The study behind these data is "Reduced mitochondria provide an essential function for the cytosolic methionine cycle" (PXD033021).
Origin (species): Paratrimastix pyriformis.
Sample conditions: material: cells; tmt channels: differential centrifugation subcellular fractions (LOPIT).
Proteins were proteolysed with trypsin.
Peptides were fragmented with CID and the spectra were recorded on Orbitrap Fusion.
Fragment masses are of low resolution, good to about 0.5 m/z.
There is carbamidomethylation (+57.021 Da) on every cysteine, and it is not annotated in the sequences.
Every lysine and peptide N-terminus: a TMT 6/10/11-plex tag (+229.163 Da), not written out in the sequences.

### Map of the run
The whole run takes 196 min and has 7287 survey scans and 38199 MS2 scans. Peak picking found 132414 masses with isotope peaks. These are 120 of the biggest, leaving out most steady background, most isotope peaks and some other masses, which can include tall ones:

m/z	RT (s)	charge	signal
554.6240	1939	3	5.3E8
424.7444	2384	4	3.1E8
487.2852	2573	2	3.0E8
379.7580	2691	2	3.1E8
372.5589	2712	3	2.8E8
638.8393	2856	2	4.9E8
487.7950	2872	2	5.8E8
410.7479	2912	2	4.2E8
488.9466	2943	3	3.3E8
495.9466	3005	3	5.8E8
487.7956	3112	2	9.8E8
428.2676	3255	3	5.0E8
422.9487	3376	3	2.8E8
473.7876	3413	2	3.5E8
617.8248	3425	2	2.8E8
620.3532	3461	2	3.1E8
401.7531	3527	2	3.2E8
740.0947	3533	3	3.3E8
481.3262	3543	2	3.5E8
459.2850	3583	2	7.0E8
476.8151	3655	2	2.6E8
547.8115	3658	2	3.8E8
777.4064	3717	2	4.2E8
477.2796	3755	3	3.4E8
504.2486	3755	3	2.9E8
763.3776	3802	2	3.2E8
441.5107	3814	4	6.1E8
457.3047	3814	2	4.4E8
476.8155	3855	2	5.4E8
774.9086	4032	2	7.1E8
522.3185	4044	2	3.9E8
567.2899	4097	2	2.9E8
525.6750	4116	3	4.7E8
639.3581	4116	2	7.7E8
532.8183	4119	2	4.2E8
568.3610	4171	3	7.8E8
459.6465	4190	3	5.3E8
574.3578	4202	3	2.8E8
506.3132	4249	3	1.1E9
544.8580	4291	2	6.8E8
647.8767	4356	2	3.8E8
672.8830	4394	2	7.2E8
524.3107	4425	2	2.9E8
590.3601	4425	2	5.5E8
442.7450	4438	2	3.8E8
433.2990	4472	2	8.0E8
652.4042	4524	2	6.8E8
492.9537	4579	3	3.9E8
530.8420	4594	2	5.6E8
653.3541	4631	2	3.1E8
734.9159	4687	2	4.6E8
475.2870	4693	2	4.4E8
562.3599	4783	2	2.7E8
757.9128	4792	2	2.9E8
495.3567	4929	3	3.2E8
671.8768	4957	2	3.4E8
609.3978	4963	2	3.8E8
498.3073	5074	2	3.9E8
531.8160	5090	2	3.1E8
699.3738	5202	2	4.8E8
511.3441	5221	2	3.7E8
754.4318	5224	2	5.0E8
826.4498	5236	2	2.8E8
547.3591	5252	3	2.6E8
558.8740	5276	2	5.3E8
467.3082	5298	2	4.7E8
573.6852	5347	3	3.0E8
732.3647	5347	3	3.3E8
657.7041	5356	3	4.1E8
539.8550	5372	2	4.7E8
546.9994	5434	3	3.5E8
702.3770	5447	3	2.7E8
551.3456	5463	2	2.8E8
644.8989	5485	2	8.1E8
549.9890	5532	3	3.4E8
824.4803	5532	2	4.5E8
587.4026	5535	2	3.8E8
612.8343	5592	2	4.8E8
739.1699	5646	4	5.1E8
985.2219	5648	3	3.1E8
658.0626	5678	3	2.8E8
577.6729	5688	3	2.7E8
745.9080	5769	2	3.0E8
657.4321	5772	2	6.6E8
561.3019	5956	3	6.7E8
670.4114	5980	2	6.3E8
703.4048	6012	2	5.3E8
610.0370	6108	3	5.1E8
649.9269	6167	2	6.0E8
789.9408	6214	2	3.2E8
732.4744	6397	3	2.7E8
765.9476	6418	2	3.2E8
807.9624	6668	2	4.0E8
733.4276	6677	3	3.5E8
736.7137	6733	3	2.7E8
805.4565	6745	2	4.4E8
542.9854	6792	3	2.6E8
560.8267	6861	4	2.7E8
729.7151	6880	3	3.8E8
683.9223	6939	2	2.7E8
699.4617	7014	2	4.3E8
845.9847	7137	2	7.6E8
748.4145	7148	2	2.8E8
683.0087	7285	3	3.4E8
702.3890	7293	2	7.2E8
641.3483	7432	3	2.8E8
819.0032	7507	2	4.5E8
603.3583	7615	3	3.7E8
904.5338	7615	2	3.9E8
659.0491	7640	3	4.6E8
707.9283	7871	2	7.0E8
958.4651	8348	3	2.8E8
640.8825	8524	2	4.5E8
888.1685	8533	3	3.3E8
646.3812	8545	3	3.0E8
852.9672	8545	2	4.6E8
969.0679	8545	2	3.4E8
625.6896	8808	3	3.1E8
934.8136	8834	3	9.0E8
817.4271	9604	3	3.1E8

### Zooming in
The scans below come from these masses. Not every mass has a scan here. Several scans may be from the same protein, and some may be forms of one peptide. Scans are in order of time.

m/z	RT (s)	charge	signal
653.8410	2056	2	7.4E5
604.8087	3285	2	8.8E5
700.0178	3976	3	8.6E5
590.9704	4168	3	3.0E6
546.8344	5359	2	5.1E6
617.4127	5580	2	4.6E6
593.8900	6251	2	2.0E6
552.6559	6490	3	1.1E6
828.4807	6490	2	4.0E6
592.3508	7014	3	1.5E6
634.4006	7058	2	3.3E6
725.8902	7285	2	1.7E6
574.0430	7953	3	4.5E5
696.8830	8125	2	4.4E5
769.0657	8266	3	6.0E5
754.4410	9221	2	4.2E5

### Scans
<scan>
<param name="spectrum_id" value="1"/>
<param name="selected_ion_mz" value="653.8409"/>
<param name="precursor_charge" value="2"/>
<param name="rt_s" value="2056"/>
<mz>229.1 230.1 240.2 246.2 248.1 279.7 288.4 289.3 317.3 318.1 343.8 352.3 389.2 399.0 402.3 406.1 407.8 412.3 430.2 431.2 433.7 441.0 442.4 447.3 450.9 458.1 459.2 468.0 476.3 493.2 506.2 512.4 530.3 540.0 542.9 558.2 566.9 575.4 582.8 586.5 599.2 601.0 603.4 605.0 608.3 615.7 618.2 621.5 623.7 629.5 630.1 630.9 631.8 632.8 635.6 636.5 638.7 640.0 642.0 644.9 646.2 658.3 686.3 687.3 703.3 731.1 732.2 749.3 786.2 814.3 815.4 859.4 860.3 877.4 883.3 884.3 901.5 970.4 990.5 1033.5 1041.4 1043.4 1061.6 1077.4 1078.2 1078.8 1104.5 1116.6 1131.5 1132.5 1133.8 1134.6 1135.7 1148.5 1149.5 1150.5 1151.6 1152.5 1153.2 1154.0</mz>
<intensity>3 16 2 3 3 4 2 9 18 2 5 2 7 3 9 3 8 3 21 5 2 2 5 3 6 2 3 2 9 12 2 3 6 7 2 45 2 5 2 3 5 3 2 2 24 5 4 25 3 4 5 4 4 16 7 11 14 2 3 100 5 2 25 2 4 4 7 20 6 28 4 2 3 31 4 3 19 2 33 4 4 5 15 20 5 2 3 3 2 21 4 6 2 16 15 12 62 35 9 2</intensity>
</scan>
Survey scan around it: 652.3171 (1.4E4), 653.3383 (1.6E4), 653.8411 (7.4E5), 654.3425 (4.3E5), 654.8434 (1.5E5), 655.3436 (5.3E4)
Best candidate: SLQQQSCAR
Match probability: 0.99
Could also be: nothing close
From: E3 ubiquitin-protein ligase (PAPYR_3188, A0ABQ8UN07)
Identified fragments: precursor-H2O++ at 644.9; b3 at 558.2; y8 at 990.5; y7 at 877.4; b5 at 814.3; b4 at 686.3; b8 at 1132.5; b2 at 430.2; y6 at 749.3; b6 at 901.5; b1 at 317.3; b7 at 1061.6; y4 at 493.2; a2 at 402.3; a1 at 289.3; y6-NH3 at 732.2; y3-NH3 at 389.2; a3 at 530.3; b2 13C at 431.2; b5 13C at 815.4; y7-NH3 at 860.3; y2 at 246.2; b2-H2O at 412.3; y3 at 406.1; y2-NH3 at 229.1; y7-H2O at 859.4; b4 13C at 687.3

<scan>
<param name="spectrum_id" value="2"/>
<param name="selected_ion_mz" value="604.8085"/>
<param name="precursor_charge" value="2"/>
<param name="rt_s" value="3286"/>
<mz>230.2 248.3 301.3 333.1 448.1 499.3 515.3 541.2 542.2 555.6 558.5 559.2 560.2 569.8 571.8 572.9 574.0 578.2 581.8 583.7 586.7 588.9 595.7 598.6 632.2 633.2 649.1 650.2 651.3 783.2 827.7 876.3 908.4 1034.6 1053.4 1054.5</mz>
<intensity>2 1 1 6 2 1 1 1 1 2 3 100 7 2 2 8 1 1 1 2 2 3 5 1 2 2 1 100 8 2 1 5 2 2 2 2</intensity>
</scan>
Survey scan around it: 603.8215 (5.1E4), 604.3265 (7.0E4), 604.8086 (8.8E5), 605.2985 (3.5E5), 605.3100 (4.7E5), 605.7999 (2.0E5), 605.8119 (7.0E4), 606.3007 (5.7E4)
Best candidate: AFSDPESAR
Match probability: 0.98
Could also be: nothing close
From: E3 ubiquitin-protein ligase (PAPYR_3188, A0ABQ8UN07)
Identified fragments: b4 at 650.2; y5 at 559.2; b4 13C at 651.3; y5 13C at 560.2; y3 at 333.1; b6 at 876.3; precursor-H2O++ at 595.7; b8 at 1034.6

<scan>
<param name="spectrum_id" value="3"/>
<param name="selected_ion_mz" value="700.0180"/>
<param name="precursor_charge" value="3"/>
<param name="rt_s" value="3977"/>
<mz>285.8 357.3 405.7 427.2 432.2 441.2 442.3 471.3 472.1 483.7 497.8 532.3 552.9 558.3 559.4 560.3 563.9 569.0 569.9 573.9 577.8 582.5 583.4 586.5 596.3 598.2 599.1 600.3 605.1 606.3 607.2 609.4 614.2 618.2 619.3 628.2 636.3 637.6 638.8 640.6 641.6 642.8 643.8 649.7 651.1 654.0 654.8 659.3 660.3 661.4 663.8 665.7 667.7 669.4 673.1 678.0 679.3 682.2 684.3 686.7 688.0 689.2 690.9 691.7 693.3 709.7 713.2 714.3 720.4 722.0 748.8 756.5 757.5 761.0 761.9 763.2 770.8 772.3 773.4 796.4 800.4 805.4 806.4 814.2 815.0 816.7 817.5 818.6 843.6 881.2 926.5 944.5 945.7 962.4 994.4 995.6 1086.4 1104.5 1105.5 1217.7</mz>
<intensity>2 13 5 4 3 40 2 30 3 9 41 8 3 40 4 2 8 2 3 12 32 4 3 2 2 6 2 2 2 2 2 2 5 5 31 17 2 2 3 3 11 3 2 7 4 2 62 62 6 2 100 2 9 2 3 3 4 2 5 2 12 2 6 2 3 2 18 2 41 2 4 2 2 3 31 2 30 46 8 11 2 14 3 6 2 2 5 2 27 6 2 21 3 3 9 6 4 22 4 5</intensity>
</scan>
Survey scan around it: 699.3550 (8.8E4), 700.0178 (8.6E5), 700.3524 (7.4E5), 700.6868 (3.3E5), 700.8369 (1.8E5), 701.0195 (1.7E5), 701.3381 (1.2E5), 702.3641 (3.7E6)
Best candidate: CAHDPALCTALTSPQAR
Match probability: 0.99
Could also be: nothing close
From: E3 ubiquitin-protein ligase (PAPYR_3188, A0ABQ8UN07)
Identified fragments: b10++ at 663.8; b10-H2O++ at 654.8; y6 at 659.3; y7 at 772.3; b7++ at 497.8; b11++ at 720.4; y5 at 558.3; b6++ at 441.2; b8++ at 577.8; b9-H2O++ at 619.3; b12-H2O++ at 761.9; y4 at 471.3; b12++ at 770.8; y8 at 843.6; y10 at 1104.5; y9 at 944.5; b4 at 713.2; b9++ at 628.2; b13-H2O++ at 805.4; b4++ at 357.3; b7 at 994.4; y7 13C at 773.4; y6 13C at 660.3; b7 13C at 995.6; y11 at 1217.7; y5 13C at 559.4; y10 13C at 1105.5; y9 13C at 945.7; y10++ at 552.9; b16++ at 962.4; y4 13C at 472.1; y11++ at 609.4; b4 13C at 714.3

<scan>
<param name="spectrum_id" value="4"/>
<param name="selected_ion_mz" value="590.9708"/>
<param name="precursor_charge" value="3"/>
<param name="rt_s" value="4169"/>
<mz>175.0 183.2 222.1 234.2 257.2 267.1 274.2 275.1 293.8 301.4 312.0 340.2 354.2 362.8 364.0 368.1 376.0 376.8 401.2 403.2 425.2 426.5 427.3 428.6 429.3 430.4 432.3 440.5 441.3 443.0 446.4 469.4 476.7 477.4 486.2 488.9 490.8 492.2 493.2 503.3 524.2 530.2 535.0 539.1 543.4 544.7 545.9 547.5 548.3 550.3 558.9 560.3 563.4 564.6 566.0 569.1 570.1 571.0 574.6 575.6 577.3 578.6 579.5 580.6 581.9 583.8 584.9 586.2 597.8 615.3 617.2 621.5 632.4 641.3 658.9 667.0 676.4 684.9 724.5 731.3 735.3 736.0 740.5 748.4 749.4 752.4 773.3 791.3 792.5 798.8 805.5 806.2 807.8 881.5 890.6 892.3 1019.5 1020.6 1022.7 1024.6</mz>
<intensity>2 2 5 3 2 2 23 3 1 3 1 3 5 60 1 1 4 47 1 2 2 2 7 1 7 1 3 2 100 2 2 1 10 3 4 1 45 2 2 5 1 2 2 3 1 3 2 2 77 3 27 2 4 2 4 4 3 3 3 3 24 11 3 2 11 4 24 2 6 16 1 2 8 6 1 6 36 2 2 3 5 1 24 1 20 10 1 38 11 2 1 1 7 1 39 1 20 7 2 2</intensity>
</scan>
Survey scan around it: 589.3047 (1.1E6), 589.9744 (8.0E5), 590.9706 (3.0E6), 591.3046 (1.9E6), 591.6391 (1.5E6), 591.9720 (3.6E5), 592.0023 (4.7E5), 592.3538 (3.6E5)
Best candidate: AQWHEVDVSSEVR
Match probability: 0.99
Could also be: nothing close
From: E3 ubiquitin-protein ligase (PAPYR_3188, A0ABQ8UN07)
Identified fragments: b5++ at 441.3; b7++ at 548.3; b4++ at 376.8; b6++ at 490.8; y8 at 890.6; y7 at 791.3; y6 at 676.4; y5 at 577.3; b11-H2O++ at 740.5; precursor-H2O+++ at 584.9; y2 at 274.2; y9 at 1019.5; b11++ at 749.4; b3 at 615.3; y7 13C at 792.5; y10++ at 578.6; b4 at 752.4; y9 13C at 1020.6; b2 at 429.3; b9++ at 641.3; b8++ at 597.8; y1 at 175.0; y3 at 403.2; b2 13C at 430.4

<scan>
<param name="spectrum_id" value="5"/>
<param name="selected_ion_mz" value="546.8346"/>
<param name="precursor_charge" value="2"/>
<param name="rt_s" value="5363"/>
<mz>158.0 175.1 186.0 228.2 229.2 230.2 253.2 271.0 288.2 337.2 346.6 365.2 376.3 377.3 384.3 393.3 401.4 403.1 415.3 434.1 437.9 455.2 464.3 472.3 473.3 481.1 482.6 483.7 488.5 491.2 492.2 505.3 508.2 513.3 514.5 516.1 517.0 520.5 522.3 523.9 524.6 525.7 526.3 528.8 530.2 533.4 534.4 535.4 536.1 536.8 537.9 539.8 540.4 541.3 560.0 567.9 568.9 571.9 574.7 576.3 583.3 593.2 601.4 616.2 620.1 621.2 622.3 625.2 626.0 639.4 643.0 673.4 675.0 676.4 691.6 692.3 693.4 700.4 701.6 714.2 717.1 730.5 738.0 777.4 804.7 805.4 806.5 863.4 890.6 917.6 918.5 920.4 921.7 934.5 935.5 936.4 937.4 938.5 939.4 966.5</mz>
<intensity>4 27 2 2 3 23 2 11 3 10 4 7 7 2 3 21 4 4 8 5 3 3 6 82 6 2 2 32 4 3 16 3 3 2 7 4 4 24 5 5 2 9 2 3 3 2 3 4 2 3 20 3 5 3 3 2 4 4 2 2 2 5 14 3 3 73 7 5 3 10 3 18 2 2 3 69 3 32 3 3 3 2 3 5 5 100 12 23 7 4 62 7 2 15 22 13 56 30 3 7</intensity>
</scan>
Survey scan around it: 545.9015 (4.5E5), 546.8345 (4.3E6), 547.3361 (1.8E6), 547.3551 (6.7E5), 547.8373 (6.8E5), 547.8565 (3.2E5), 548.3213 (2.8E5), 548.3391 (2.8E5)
Best candidate: YVEAILR
Match probability: 0.99
Could also be: nothing close
From: E3 ubiquitin-protein ligase (PAPYR_3188, A0ABQ8UN07)
Identified fragments: b5 at 805.4; y4 at 472.3; b3 at 621.2; b4 at 692.3; b6 at 918.5; y6 at 700.4; y1 at 175.1; b1 at 393.3; precursor-H2O++ at 537.9; b2 at 492.2; y5 at 601.4; b5 13C at 806.5; y2-NH3 at 271.0; a1 at 365.2; b3 13C at 622.3; y4 13C at 473.3; a2 at 464.3; y3 at 401.4; y1-NH3 at 158.0; b4 13C at 693.4; y2 at 288.2; y5-H2O at 583.3

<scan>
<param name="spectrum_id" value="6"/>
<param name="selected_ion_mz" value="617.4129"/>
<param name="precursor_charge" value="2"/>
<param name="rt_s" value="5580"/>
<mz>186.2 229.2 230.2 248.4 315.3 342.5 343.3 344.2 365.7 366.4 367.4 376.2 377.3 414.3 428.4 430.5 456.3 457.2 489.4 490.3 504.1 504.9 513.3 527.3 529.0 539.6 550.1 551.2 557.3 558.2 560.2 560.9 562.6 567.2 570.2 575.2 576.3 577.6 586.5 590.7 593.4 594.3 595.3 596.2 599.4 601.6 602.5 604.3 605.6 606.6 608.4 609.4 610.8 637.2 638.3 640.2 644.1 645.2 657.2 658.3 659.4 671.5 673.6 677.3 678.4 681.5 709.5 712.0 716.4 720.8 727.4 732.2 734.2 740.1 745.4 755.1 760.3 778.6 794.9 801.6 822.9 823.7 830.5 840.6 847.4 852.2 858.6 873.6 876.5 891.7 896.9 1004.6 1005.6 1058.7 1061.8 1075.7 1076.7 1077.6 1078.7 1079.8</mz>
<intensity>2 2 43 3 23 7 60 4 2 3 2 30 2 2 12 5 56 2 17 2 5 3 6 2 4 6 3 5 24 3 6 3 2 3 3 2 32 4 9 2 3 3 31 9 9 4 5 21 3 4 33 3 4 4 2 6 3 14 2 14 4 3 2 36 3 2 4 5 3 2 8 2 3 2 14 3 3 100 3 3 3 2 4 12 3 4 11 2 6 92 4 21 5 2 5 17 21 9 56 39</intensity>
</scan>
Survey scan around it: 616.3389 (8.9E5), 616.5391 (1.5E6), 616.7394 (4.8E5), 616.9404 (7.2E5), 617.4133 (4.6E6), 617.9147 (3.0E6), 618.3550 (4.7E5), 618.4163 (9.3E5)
Best candidate: LITTSLK
Match probability: 0.99
Could also be: nothing close
From: E3 ubiquitin-protein ligase (PAPYR_3188, A0ABQ8UN07)
Identified fragments: y5 at 778.6; y6 at 891.7; b1 at 343.3; b2 at 456.3; y4 at 677.3; precursor-H2O++ at 608.4; y3 at 576.3; y1 at 376.2; b3 at 557.3; a1 at 315.3; y2 at 489.4; b4 at 658.3; b5 at 745.4; a2 at 428.4; b6-H2O at 840.6; b6 at 858.6; b5-H2O at 727.4; y4 13C at 678.4; b3 13C at 558.2; y6-H2O at 873.6; b2 13C at 457.2; y2 13C at 490.3; y1 13C at 377.3

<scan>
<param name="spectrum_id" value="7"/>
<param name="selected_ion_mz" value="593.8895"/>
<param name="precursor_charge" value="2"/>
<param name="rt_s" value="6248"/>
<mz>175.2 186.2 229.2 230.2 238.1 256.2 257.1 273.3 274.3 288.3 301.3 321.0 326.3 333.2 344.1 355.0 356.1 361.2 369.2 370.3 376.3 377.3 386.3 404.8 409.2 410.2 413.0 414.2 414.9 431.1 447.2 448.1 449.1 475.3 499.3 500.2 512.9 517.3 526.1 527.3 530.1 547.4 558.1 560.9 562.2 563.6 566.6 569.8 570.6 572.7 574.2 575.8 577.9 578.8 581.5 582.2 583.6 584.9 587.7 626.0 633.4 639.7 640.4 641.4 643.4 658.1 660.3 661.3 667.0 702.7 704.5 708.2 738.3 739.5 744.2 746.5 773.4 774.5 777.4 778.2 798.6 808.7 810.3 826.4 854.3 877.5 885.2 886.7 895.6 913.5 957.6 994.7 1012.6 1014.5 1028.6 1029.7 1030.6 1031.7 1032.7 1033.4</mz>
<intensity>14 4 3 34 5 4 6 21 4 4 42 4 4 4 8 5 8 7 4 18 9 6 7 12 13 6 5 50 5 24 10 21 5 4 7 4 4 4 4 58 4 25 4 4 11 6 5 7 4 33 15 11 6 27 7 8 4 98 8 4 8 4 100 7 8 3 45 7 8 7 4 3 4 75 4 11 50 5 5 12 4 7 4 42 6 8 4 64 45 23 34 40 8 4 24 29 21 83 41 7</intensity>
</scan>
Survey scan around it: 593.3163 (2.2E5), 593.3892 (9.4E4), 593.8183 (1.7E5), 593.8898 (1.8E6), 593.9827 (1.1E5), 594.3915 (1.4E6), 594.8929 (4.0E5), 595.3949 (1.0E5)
Best candidate: ALLLVSSVR
Match probability: 0.99
Could also be: nothing close
From: E3 ubiquitin-protein ligase (PAPYR_3188, A0ABQ8UN07)
Identified fragments: b4 at 640.4; precursor-H2O++ at 584.9; b5 at 739.5; y8 at 886.7; b3 at 527.3; y7 at 773.4; b2 at 414.2; b7-H2O at 895.6; y6 at 660.3; b1 at 301.3; b6 at 826.4; b8-H2O at 994.7; y5 at 547.4; y4-NH3 at 431.1; b7 at 913.5; y4 at 448.1; a1 at 273.3; y1 at 175.2; y6-NH3 at 643.4; b8 at 1012.6; y3-NH3 at 344.1; a2 at 386.3; b4 13C at 641.4; y6 13C at 661.3; y3 at 361.2; a3 at 499.3; y2-NH3 at 257.1; y7 13C at 774.5; y4 13C at 449.1; y2-H2O at 256.2

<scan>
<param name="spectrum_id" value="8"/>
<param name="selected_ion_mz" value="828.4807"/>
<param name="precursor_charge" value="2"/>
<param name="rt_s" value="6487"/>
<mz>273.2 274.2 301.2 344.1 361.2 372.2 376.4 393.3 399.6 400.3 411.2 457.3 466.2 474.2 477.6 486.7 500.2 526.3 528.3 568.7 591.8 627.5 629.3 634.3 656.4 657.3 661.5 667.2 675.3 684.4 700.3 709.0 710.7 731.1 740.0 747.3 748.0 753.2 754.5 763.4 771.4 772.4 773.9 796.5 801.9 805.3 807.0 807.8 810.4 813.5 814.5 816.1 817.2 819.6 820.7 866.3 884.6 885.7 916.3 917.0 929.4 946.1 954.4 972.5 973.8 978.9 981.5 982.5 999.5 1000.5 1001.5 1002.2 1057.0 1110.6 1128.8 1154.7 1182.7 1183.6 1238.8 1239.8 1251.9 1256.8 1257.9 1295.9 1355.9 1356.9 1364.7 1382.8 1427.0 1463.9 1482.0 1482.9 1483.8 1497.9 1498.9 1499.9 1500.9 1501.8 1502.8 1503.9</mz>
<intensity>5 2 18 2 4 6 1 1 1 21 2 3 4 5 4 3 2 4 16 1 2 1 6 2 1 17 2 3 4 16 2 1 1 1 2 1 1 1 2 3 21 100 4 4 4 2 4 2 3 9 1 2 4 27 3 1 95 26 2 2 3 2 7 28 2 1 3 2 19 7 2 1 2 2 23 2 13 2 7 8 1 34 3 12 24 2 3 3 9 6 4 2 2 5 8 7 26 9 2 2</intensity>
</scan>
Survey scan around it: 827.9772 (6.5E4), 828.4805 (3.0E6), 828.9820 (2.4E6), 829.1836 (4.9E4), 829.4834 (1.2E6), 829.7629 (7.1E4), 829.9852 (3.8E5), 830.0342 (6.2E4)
Best candidate: AVQEDISPILSVR
Match probability: 0.99
Could also be: nothing close
From: E3 ubiquitin-protein ligase (PAPYR_3188, A0ABQ8UN07)
Identified fragments: b5 at 772.4; y8 at 884.6; y11 at 1256.8; b7 at 972.5; precursor-H2O++ at 819.6; y8 13C at 885.7; y12 at 1355.9; y10 at 1128.8; b2 at 400.3; y7 at 771.4; y9 at 999.5; b1 at 301.2; b4 at 657.3; y6 at 684.4; b3 at 528.3; b9 at 1182.7; b10 at 1295.9; y11-NH3 at 1239.8; b7-H2O at 954.4; y9 13C at 1000.5; y11-H2O at 1238.8; b12-H2O at 1463.9; a2 at 372.2; a1 at 273.2; y4 at 474.2; b12 at 1482.0; y3 at 361.2; b11 at 1382.8; y11 13C at 1257.9; b11-H2O at 1364.7; y9-H2O at 981.5; y4-NH3 at 457.3; a9 at 1154.7; y10-H2O at 1110.6; y12 13C at 1356.9; b12 13C at 1482.9; b9 13C at 1183.6

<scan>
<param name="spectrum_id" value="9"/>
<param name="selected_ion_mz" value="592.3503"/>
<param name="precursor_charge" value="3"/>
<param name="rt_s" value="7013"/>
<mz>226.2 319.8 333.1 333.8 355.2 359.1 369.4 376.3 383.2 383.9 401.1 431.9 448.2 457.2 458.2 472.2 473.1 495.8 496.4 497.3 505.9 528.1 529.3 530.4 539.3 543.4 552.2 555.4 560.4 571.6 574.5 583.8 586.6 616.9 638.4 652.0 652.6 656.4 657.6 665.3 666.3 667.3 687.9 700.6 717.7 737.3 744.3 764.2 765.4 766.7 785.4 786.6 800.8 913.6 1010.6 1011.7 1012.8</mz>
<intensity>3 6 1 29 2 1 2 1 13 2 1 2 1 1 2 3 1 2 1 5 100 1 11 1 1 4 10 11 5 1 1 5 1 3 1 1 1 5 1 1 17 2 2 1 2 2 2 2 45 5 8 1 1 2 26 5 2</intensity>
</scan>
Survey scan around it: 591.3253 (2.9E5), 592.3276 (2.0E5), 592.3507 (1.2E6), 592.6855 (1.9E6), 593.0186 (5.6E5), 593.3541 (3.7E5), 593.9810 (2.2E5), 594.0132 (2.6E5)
Best candidate: EVAHVPQEIAALLR
Match probability: 0.99
Could also be: nothing close
From: E3 ubiquitin-protein ligase (PAPYR_3188, A0ABQ8UN07)
Identified fragments: y9++ at 505.9; b5 at 765.4; b4++ at 333.8; y9 at 1010.6; b4 at 666.3; y3-H2O or b5++ at 383.2; b3 at 529.3; y10++ at 555.4; b8-NH3++ at 552.2; y7 at 785.4; y9 13C at 1011.7; b8++ at 560.4; y6 at 656.4; y5 at 543.4; y4 at 472.2; b9++ at 616.9; y8 at 913.6; b7++ at 495.8; b12++ at 744.3; b4 13C at 667.3; b3 13C at 530.4; y7 13C at 786.6; y4 13C at 473.1; y6 13C at 657.6

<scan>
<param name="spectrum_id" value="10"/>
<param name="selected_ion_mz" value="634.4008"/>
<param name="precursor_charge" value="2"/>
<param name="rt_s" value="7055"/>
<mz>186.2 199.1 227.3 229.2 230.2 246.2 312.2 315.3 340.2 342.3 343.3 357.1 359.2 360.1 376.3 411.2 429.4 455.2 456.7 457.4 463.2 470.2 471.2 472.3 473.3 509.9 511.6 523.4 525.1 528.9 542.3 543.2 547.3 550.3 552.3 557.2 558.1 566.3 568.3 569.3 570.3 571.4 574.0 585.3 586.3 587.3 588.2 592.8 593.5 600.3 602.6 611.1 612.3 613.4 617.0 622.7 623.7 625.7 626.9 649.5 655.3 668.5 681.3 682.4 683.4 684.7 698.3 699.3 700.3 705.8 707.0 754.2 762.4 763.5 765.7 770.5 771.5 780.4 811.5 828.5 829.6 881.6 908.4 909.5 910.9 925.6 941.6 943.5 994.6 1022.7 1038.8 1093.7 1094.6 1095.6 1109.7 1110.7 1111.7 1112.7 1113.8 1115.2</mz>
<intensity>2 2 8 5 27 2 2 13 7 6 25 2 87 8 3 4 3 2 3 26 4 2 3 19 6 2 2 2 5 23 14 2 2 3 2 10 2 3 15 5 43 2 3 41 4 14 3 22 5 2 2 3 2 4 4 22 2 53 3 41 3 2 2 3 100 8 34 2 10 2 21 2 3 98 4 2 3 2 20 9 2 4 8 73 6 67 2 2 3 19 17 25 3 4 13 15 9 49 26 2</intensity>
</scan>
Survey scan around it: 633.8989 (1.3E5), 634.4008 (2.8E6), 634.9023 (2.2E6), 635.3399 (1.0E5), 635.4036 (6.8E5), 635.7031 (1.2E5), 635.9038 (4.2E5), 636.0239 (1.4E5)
Best candidate: LNILPEIAR
Match probability: 0.99
Could also be: nothing close
From: E3 ubiquitin-protein ligase (PAPYR_3188, A0ABQ8UN07)
Identified fragments: b4 at 683.4; b5-NH3 at 763.5; y3 at 359.2; b6 at 909.5; y8 at 925.6; precursor-H2O++ at 625.7; b3 at 570.3; y5 at 585.3; y6 at 698.3; b2 at 457.4; b8 at 1093.7; b1 at 343.3; y7 at 811.5; b7 at 1022.7; y5-NH3 at 568.3; a3 at 542.3; a1 at 315.3; y3 13C at 360.1; y5-NH3 13C at 569.3; a6 at 881.6; y5 13C at 586.3; b5-H2O at 762.4; a2 at 429.4; a7 at 994.6; y4-NH3 at 471.2; b8 13C at 1094.6; b3 13C at 571.4; b5 at 780.4; y6 13C at 699.3; y2 at 246.2; b3-H2O at 552.3

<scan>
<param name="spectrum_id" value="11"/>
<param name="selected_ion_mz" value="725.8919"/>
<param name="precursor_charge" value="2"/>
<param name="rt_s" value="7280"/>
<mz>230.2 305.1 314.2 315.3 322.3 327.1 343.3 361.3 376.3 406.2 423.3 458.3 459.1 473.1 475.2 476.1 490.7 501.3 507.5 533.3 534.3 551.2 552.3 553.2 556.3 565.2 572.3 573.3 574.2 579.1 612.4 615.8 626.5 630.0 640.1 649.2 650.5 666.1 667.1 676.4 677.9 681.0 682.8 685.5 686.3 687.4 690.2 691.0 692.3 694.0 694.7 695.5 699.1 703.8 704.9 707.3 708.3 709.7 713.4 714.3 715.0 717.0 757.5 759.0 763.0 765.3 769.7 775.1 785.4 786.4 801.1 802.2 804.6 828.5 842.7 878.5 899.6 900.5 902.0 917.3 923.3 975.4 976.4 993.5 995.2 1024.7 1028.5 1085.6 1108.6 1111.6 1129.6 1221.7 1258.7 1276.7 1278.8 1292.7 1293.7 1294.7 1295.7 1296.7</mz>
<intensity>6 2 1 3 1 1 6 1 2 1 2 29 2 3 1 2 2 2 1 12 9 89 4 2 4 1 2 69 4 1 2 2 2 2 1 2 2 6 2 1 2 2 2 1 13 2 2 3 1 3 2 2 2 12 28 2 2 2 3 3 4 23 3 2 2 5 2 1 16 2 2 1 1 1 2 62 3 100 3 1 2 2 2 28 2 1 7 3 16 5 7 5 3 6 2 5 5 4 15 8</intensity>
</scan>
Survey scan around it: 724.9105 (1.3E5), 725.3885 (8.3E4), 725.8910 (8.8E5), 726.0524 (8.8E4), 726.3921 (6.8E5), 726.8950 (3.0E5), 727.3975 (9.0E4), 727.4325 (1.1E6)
Best candidate: LDDLVDQTFR
Match probability: 0.99
Could also be: nothing close
From: E3 ubiquitin-protein ligase (PAPYR_3188, A0ABQ8UN07)
Identified fragments: b6 at 900.5; y4 at 551.2; b3 at 573.3; y7 at 878.5; b2 at 458.3; y8 at 993.5; precursor-H2O++ at 717.0; b5 at 785.4; y9 at 1108.6; b4 at 686.3; y4-H2O at 533.3; b7 at 1028.5; b8 at 1129.6; b1 at 343.3; b9 at 1276.7; y6 at 765.3; b8-H2O at 1111.6; b3 13C at 574.2; y4 13C at 552.3; a1 at 315.3; a5 at 757.5; b9-H2O at 1258.7; y3 at 423.3; b2 13C at 459.1; b5 13C at 786.4; b4 13C at 687.4

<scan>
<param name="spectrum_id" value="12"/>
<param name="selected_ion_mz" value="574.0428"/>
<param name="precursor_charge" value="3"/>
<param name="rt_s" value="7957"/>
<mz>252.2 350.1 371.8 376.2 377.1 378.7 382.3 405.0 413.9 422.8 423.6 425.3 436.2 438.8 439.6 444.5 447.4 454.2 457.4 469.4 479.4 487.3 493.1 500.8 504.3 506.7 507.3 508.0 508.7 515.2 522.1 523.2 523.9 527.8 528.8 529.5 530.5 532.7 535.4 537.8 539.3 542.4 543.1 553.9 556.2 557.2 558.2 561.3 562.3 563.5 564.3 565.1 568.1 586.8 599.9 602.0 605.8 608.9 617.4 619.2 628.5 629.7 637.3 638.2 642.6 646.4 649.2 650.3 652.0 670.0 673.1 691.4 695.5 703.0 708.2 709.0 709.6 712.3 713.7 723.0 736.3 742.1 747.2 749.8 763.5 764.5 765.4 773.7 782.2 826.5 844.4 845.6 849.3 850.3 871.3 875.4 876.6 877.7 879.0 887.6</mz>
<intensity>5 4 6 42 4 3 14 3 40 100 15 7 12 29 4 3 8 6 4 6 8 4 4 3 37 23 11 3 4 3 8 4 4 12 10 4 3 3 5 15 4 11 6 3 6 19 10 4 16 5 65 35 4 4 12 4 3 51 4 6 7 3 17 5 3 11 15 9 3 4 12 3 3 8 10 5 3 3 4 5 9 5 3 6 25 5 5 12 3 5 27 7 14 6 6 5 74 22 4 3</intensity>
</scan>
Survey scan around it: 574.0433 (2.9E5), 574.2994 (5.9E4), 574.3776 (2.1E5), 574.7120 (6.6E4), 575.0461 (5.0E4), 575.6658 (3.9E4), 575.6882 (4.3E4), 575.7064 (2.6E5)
Best candidate: LPPLLLPTAAQK
Match probability: 0.99
Could also be: nothing close
From: E3 ubiquitin-protein ligase (PAPYR_3188, A0ABQ8UN07)
Identified fragments: y6++ at 422.8; b6 at 876.6; b9-H2O++ at 564.3; b10++ at 608.9; y1 at 376.2; y6-H2O++ at 413.9; y2 at 504.3; b6++ at 438.8; y6 at 844.4; b5 at 763.5; b6 13C at 877.7; b8++ at 537.8; b10-H2O++ at 599.9; b11++ at 673.1; y4 at 646.4; y7++ at 479.4; b5 13C at 764.5; y1 13C at 377.1

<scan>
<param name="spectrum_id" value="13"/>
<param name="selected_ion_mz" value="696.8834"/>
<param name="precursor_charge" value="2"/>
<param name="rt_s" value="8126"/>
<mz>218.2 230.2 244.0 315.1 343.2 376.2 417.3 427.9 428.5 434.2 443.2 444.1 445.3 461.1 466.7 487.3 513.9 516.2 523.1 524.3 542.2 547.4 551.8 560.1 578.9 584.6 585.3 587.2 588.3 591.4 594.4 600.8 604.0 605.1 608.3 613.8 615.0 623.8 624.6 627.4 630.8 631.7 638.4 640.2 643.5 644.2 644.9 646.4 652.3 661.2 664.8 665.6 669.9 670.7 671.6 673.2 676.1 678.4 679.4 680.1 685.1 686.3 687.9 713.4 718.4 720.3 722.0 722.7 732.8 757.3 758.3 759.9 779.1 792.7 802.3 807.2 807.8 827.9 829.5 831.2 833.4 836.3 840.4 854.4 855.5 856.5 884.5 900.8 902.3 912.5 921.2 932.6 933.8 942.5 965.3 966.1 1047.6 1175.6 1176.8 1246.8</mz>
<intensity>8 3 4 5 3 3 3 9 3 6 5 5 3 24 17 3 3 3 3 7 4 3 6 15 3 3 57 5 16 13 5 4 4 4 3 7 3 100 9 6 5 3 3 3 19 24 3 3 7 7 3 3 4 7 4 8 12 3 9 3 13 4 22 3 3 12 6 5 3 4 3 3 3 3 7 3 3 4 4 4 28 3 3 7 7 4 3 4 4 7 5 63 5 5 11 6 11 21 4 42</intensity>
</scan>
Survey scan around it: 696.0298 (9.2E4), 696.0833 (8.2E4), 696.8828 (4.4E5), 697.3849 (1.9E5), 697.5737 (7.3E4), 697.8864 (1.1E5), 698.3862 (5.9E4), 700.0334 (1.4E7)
Best candidate: TFIEIVDQAQ
Match probability: 0.99
Could also be: nothing close
From: E3 ubiquitin-protein ligase (PAPYR_3188, A0ABQ8UN07)
Identified fragments: b6 at 932.6; b9 at 1246.8; b5 at 833.4; y4 at 461.1; precursor-H2O++ at 687.9; b8 at 1175.6; y5 at 560.1; b3 at 591.4; b4 at 720.3; b7 at 1047.6; y2 at 218.2; y7 at 802.3; y4-H2O at 443.2; y5-H2O at 542.2; b8 13C at 1176.8

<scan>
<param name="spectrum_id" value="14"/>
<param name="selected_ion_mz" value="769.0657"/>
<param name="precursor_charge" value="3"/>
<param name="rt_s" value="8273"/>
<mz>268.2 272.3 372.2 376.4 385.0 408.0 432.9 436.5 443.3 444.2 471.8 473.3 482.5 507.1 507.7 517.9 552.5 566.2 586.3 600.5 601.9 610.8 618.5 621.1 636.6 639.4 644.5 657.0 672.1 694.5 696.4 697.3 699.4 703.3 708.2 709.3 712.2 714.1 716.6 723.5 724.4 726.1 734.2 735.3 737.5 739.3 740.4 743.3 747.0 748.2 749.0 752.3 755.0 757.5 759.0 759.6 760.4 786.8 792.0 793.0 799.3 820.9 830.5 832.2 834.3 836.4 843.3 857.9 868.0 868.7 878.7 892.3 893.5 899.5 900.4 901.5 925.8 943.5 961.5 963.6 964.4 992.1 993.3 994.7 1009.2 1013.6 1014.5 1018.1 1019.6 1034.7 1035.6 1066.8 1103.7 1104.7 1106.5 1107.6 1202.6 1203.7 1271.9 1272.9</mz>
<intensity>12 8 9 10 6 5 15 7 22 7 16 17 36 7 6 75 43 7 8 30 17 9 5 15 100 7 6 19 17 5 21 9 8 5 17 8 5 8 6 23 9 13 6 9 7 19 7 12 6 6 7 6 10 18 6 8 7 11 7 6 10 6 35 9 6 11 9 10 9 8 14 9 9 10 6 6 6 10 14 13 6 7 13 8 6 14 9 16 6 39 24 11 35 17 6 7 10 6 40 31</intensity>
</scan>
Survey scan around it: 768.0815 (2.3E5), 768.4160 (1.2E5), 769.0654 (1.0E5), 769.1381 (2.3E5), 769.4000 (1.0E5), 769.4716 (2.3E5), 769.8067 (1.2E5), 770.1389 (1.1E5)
Best candidate: TLAQQNGAWLDGLSDSLMR
Match probability: 0.90
Could also be: nothing close
From: E3 ubiquitin-protein ligase (PAPYR_3188, A0ABQ8UN07)
Identified fragments: b9++ at 600.5; b10++ at 657.0; y6 at 708.2; y5 at 621.1; y8 at 878.7; b8 at 1013.6; y9 at 993.3; b13++ at 799.3; b8 13C at 1014.5; b14++ at 843.3; y15++ at 832.2; y6 13C at 709.3; y10 at 1106.5

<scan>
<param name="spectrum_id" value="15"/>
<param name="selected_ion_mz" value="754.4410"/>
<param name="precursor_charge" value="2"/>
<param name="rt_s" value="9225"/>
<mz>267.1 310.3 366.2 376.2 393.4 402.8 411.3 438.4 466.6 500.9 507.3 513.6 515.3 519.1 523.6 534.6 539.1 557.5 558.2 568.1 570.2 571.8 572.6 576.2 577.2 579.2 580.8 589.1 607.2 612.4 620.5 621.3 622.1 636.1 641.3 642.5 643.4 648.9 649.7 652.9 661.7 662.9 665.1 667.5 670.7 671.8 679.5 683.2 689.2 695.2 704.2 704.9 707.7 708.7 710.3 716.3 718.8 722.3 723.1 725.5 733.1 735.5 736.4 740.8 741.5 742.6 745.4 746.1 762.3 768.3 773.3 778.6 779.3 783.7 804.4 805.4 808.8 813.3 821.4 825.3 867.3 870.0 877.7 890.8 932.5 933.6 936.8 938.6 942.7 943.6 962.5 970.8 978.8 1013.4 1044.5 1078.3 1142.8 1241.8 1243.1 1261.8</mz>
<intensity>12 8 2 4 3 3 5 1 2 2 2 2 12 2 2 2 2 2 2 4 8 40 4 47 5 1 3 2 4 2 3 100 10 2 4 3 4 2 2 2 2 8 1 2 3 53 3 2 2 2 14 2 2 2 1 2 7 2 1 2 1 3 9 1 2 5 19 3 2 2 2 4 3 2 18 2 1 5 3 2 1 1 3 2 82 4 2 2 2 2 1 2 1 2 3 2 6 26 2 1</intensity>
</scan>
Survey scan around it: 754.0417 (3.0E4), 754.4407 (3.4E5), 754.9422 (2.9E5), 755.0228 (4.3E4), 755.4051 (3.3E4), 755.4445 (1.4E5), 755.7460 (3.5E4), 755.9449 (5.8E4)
Best candidate: QLVAYQPLVTF
Match probability: 0.99
Could also be: nothing close
From: E3 ubiquitin-protein ligase (PAPYR_3188, A0ABQ8UN07)
Identified fragments: b6 at 932.5; y5 at 576.2; b9 at 1241.8; precursor-H2O++ at 745.4; b5 at 804.4; y6 at 704.2; y2 at 267.1; b3 at 570.2; b8 at 1142.8; y5 13C at 577.2; b6 13C at 933.6; b4 at 641.3; y8 at 938.6; b5 13C at 805.4

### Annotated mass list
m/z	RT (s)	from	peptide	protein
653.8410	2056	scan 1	SLQQQSCAR	E3 ubiquitin-protein ligase (A0ABQ8UN07)
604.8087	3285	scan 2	AFSDPESAR	E3 ubiquitin-protein ligase (A0ABQ8UN07)
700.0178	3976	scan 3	CAHDPALCTALTSPQAR	E3 ubiquitin-protein ligase (A0ABQ8UN07)
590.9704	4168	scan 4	AQWHEVDVSSEVR	E3 ubiquitin-protein ligase (A0ABQ8UN07)
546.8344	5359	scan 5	YVEAILR	E3 ubiquitin-protein ligase (A0ABQ8UN07)
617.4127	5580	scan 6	LITTSLK	E3 ubiquitin-protein ligase (A0ABQ8UN07)
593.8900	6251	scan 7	ALLLVSSVR	E3 ubiquitin-protein ligase (A0ABQ8UN07)
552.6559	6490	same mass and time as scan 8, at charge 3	AVQEDISPILSVR	E3 ubiquitin-protein ligase (A0ABQ8UN07)
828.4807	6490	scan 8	AVQEDISPILSVR	E3 ubiquitin-protein ligase (A0ABQ8UN07)
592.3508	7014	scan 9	EVAHVPQEIAALLR	E3 ubiquitin-protein ligase (A0ABQ8UN07)
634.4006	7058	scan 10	LNILPEIAR	E3 ubiquitin-protein ligase (A0ABQ8UN07)
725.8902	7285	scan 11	LDDLVDQTFR	E3 ubiquitin-protein ligase (A0ABQ8UN07)
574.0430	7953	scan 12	LPPLLLPTAAQK	E3 ubiquitin-protein ligase (A0ABQ8UN07)
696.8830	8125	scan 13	TFIEIVDQAQ	E3 ubiquitin-protein ligase (A0ABQ8UN07)
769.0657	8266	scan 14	TLAQQNGAWLDGLSDSLMR	E3 ubiquitin-protein ligase (A0ABQ8UN07)
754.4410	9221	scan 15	QLVAYQPLVTF	E3 ubiquitin-protein ligase (A0ABQ8UN07)

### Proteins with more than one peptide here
- Scans 1, 2, 3, 4, 5, 6, 7, 8, 9, 10, 11, 12, 13, 14 and 15: 15 peptides of E3 ubiquitin-protein ligase (PAPYR_3188, A0ABQ8UN07). These scans cover residues 296-314, 417-426, 564-575, 847-857, 913-925, 1196-1204, 1228-1237, 1451-1459, 1798-1806, 1851-1864, 2088-2094, 2264-2270, 3390-3402, 3982-3998 and 4341-4349 of its 4819 residues.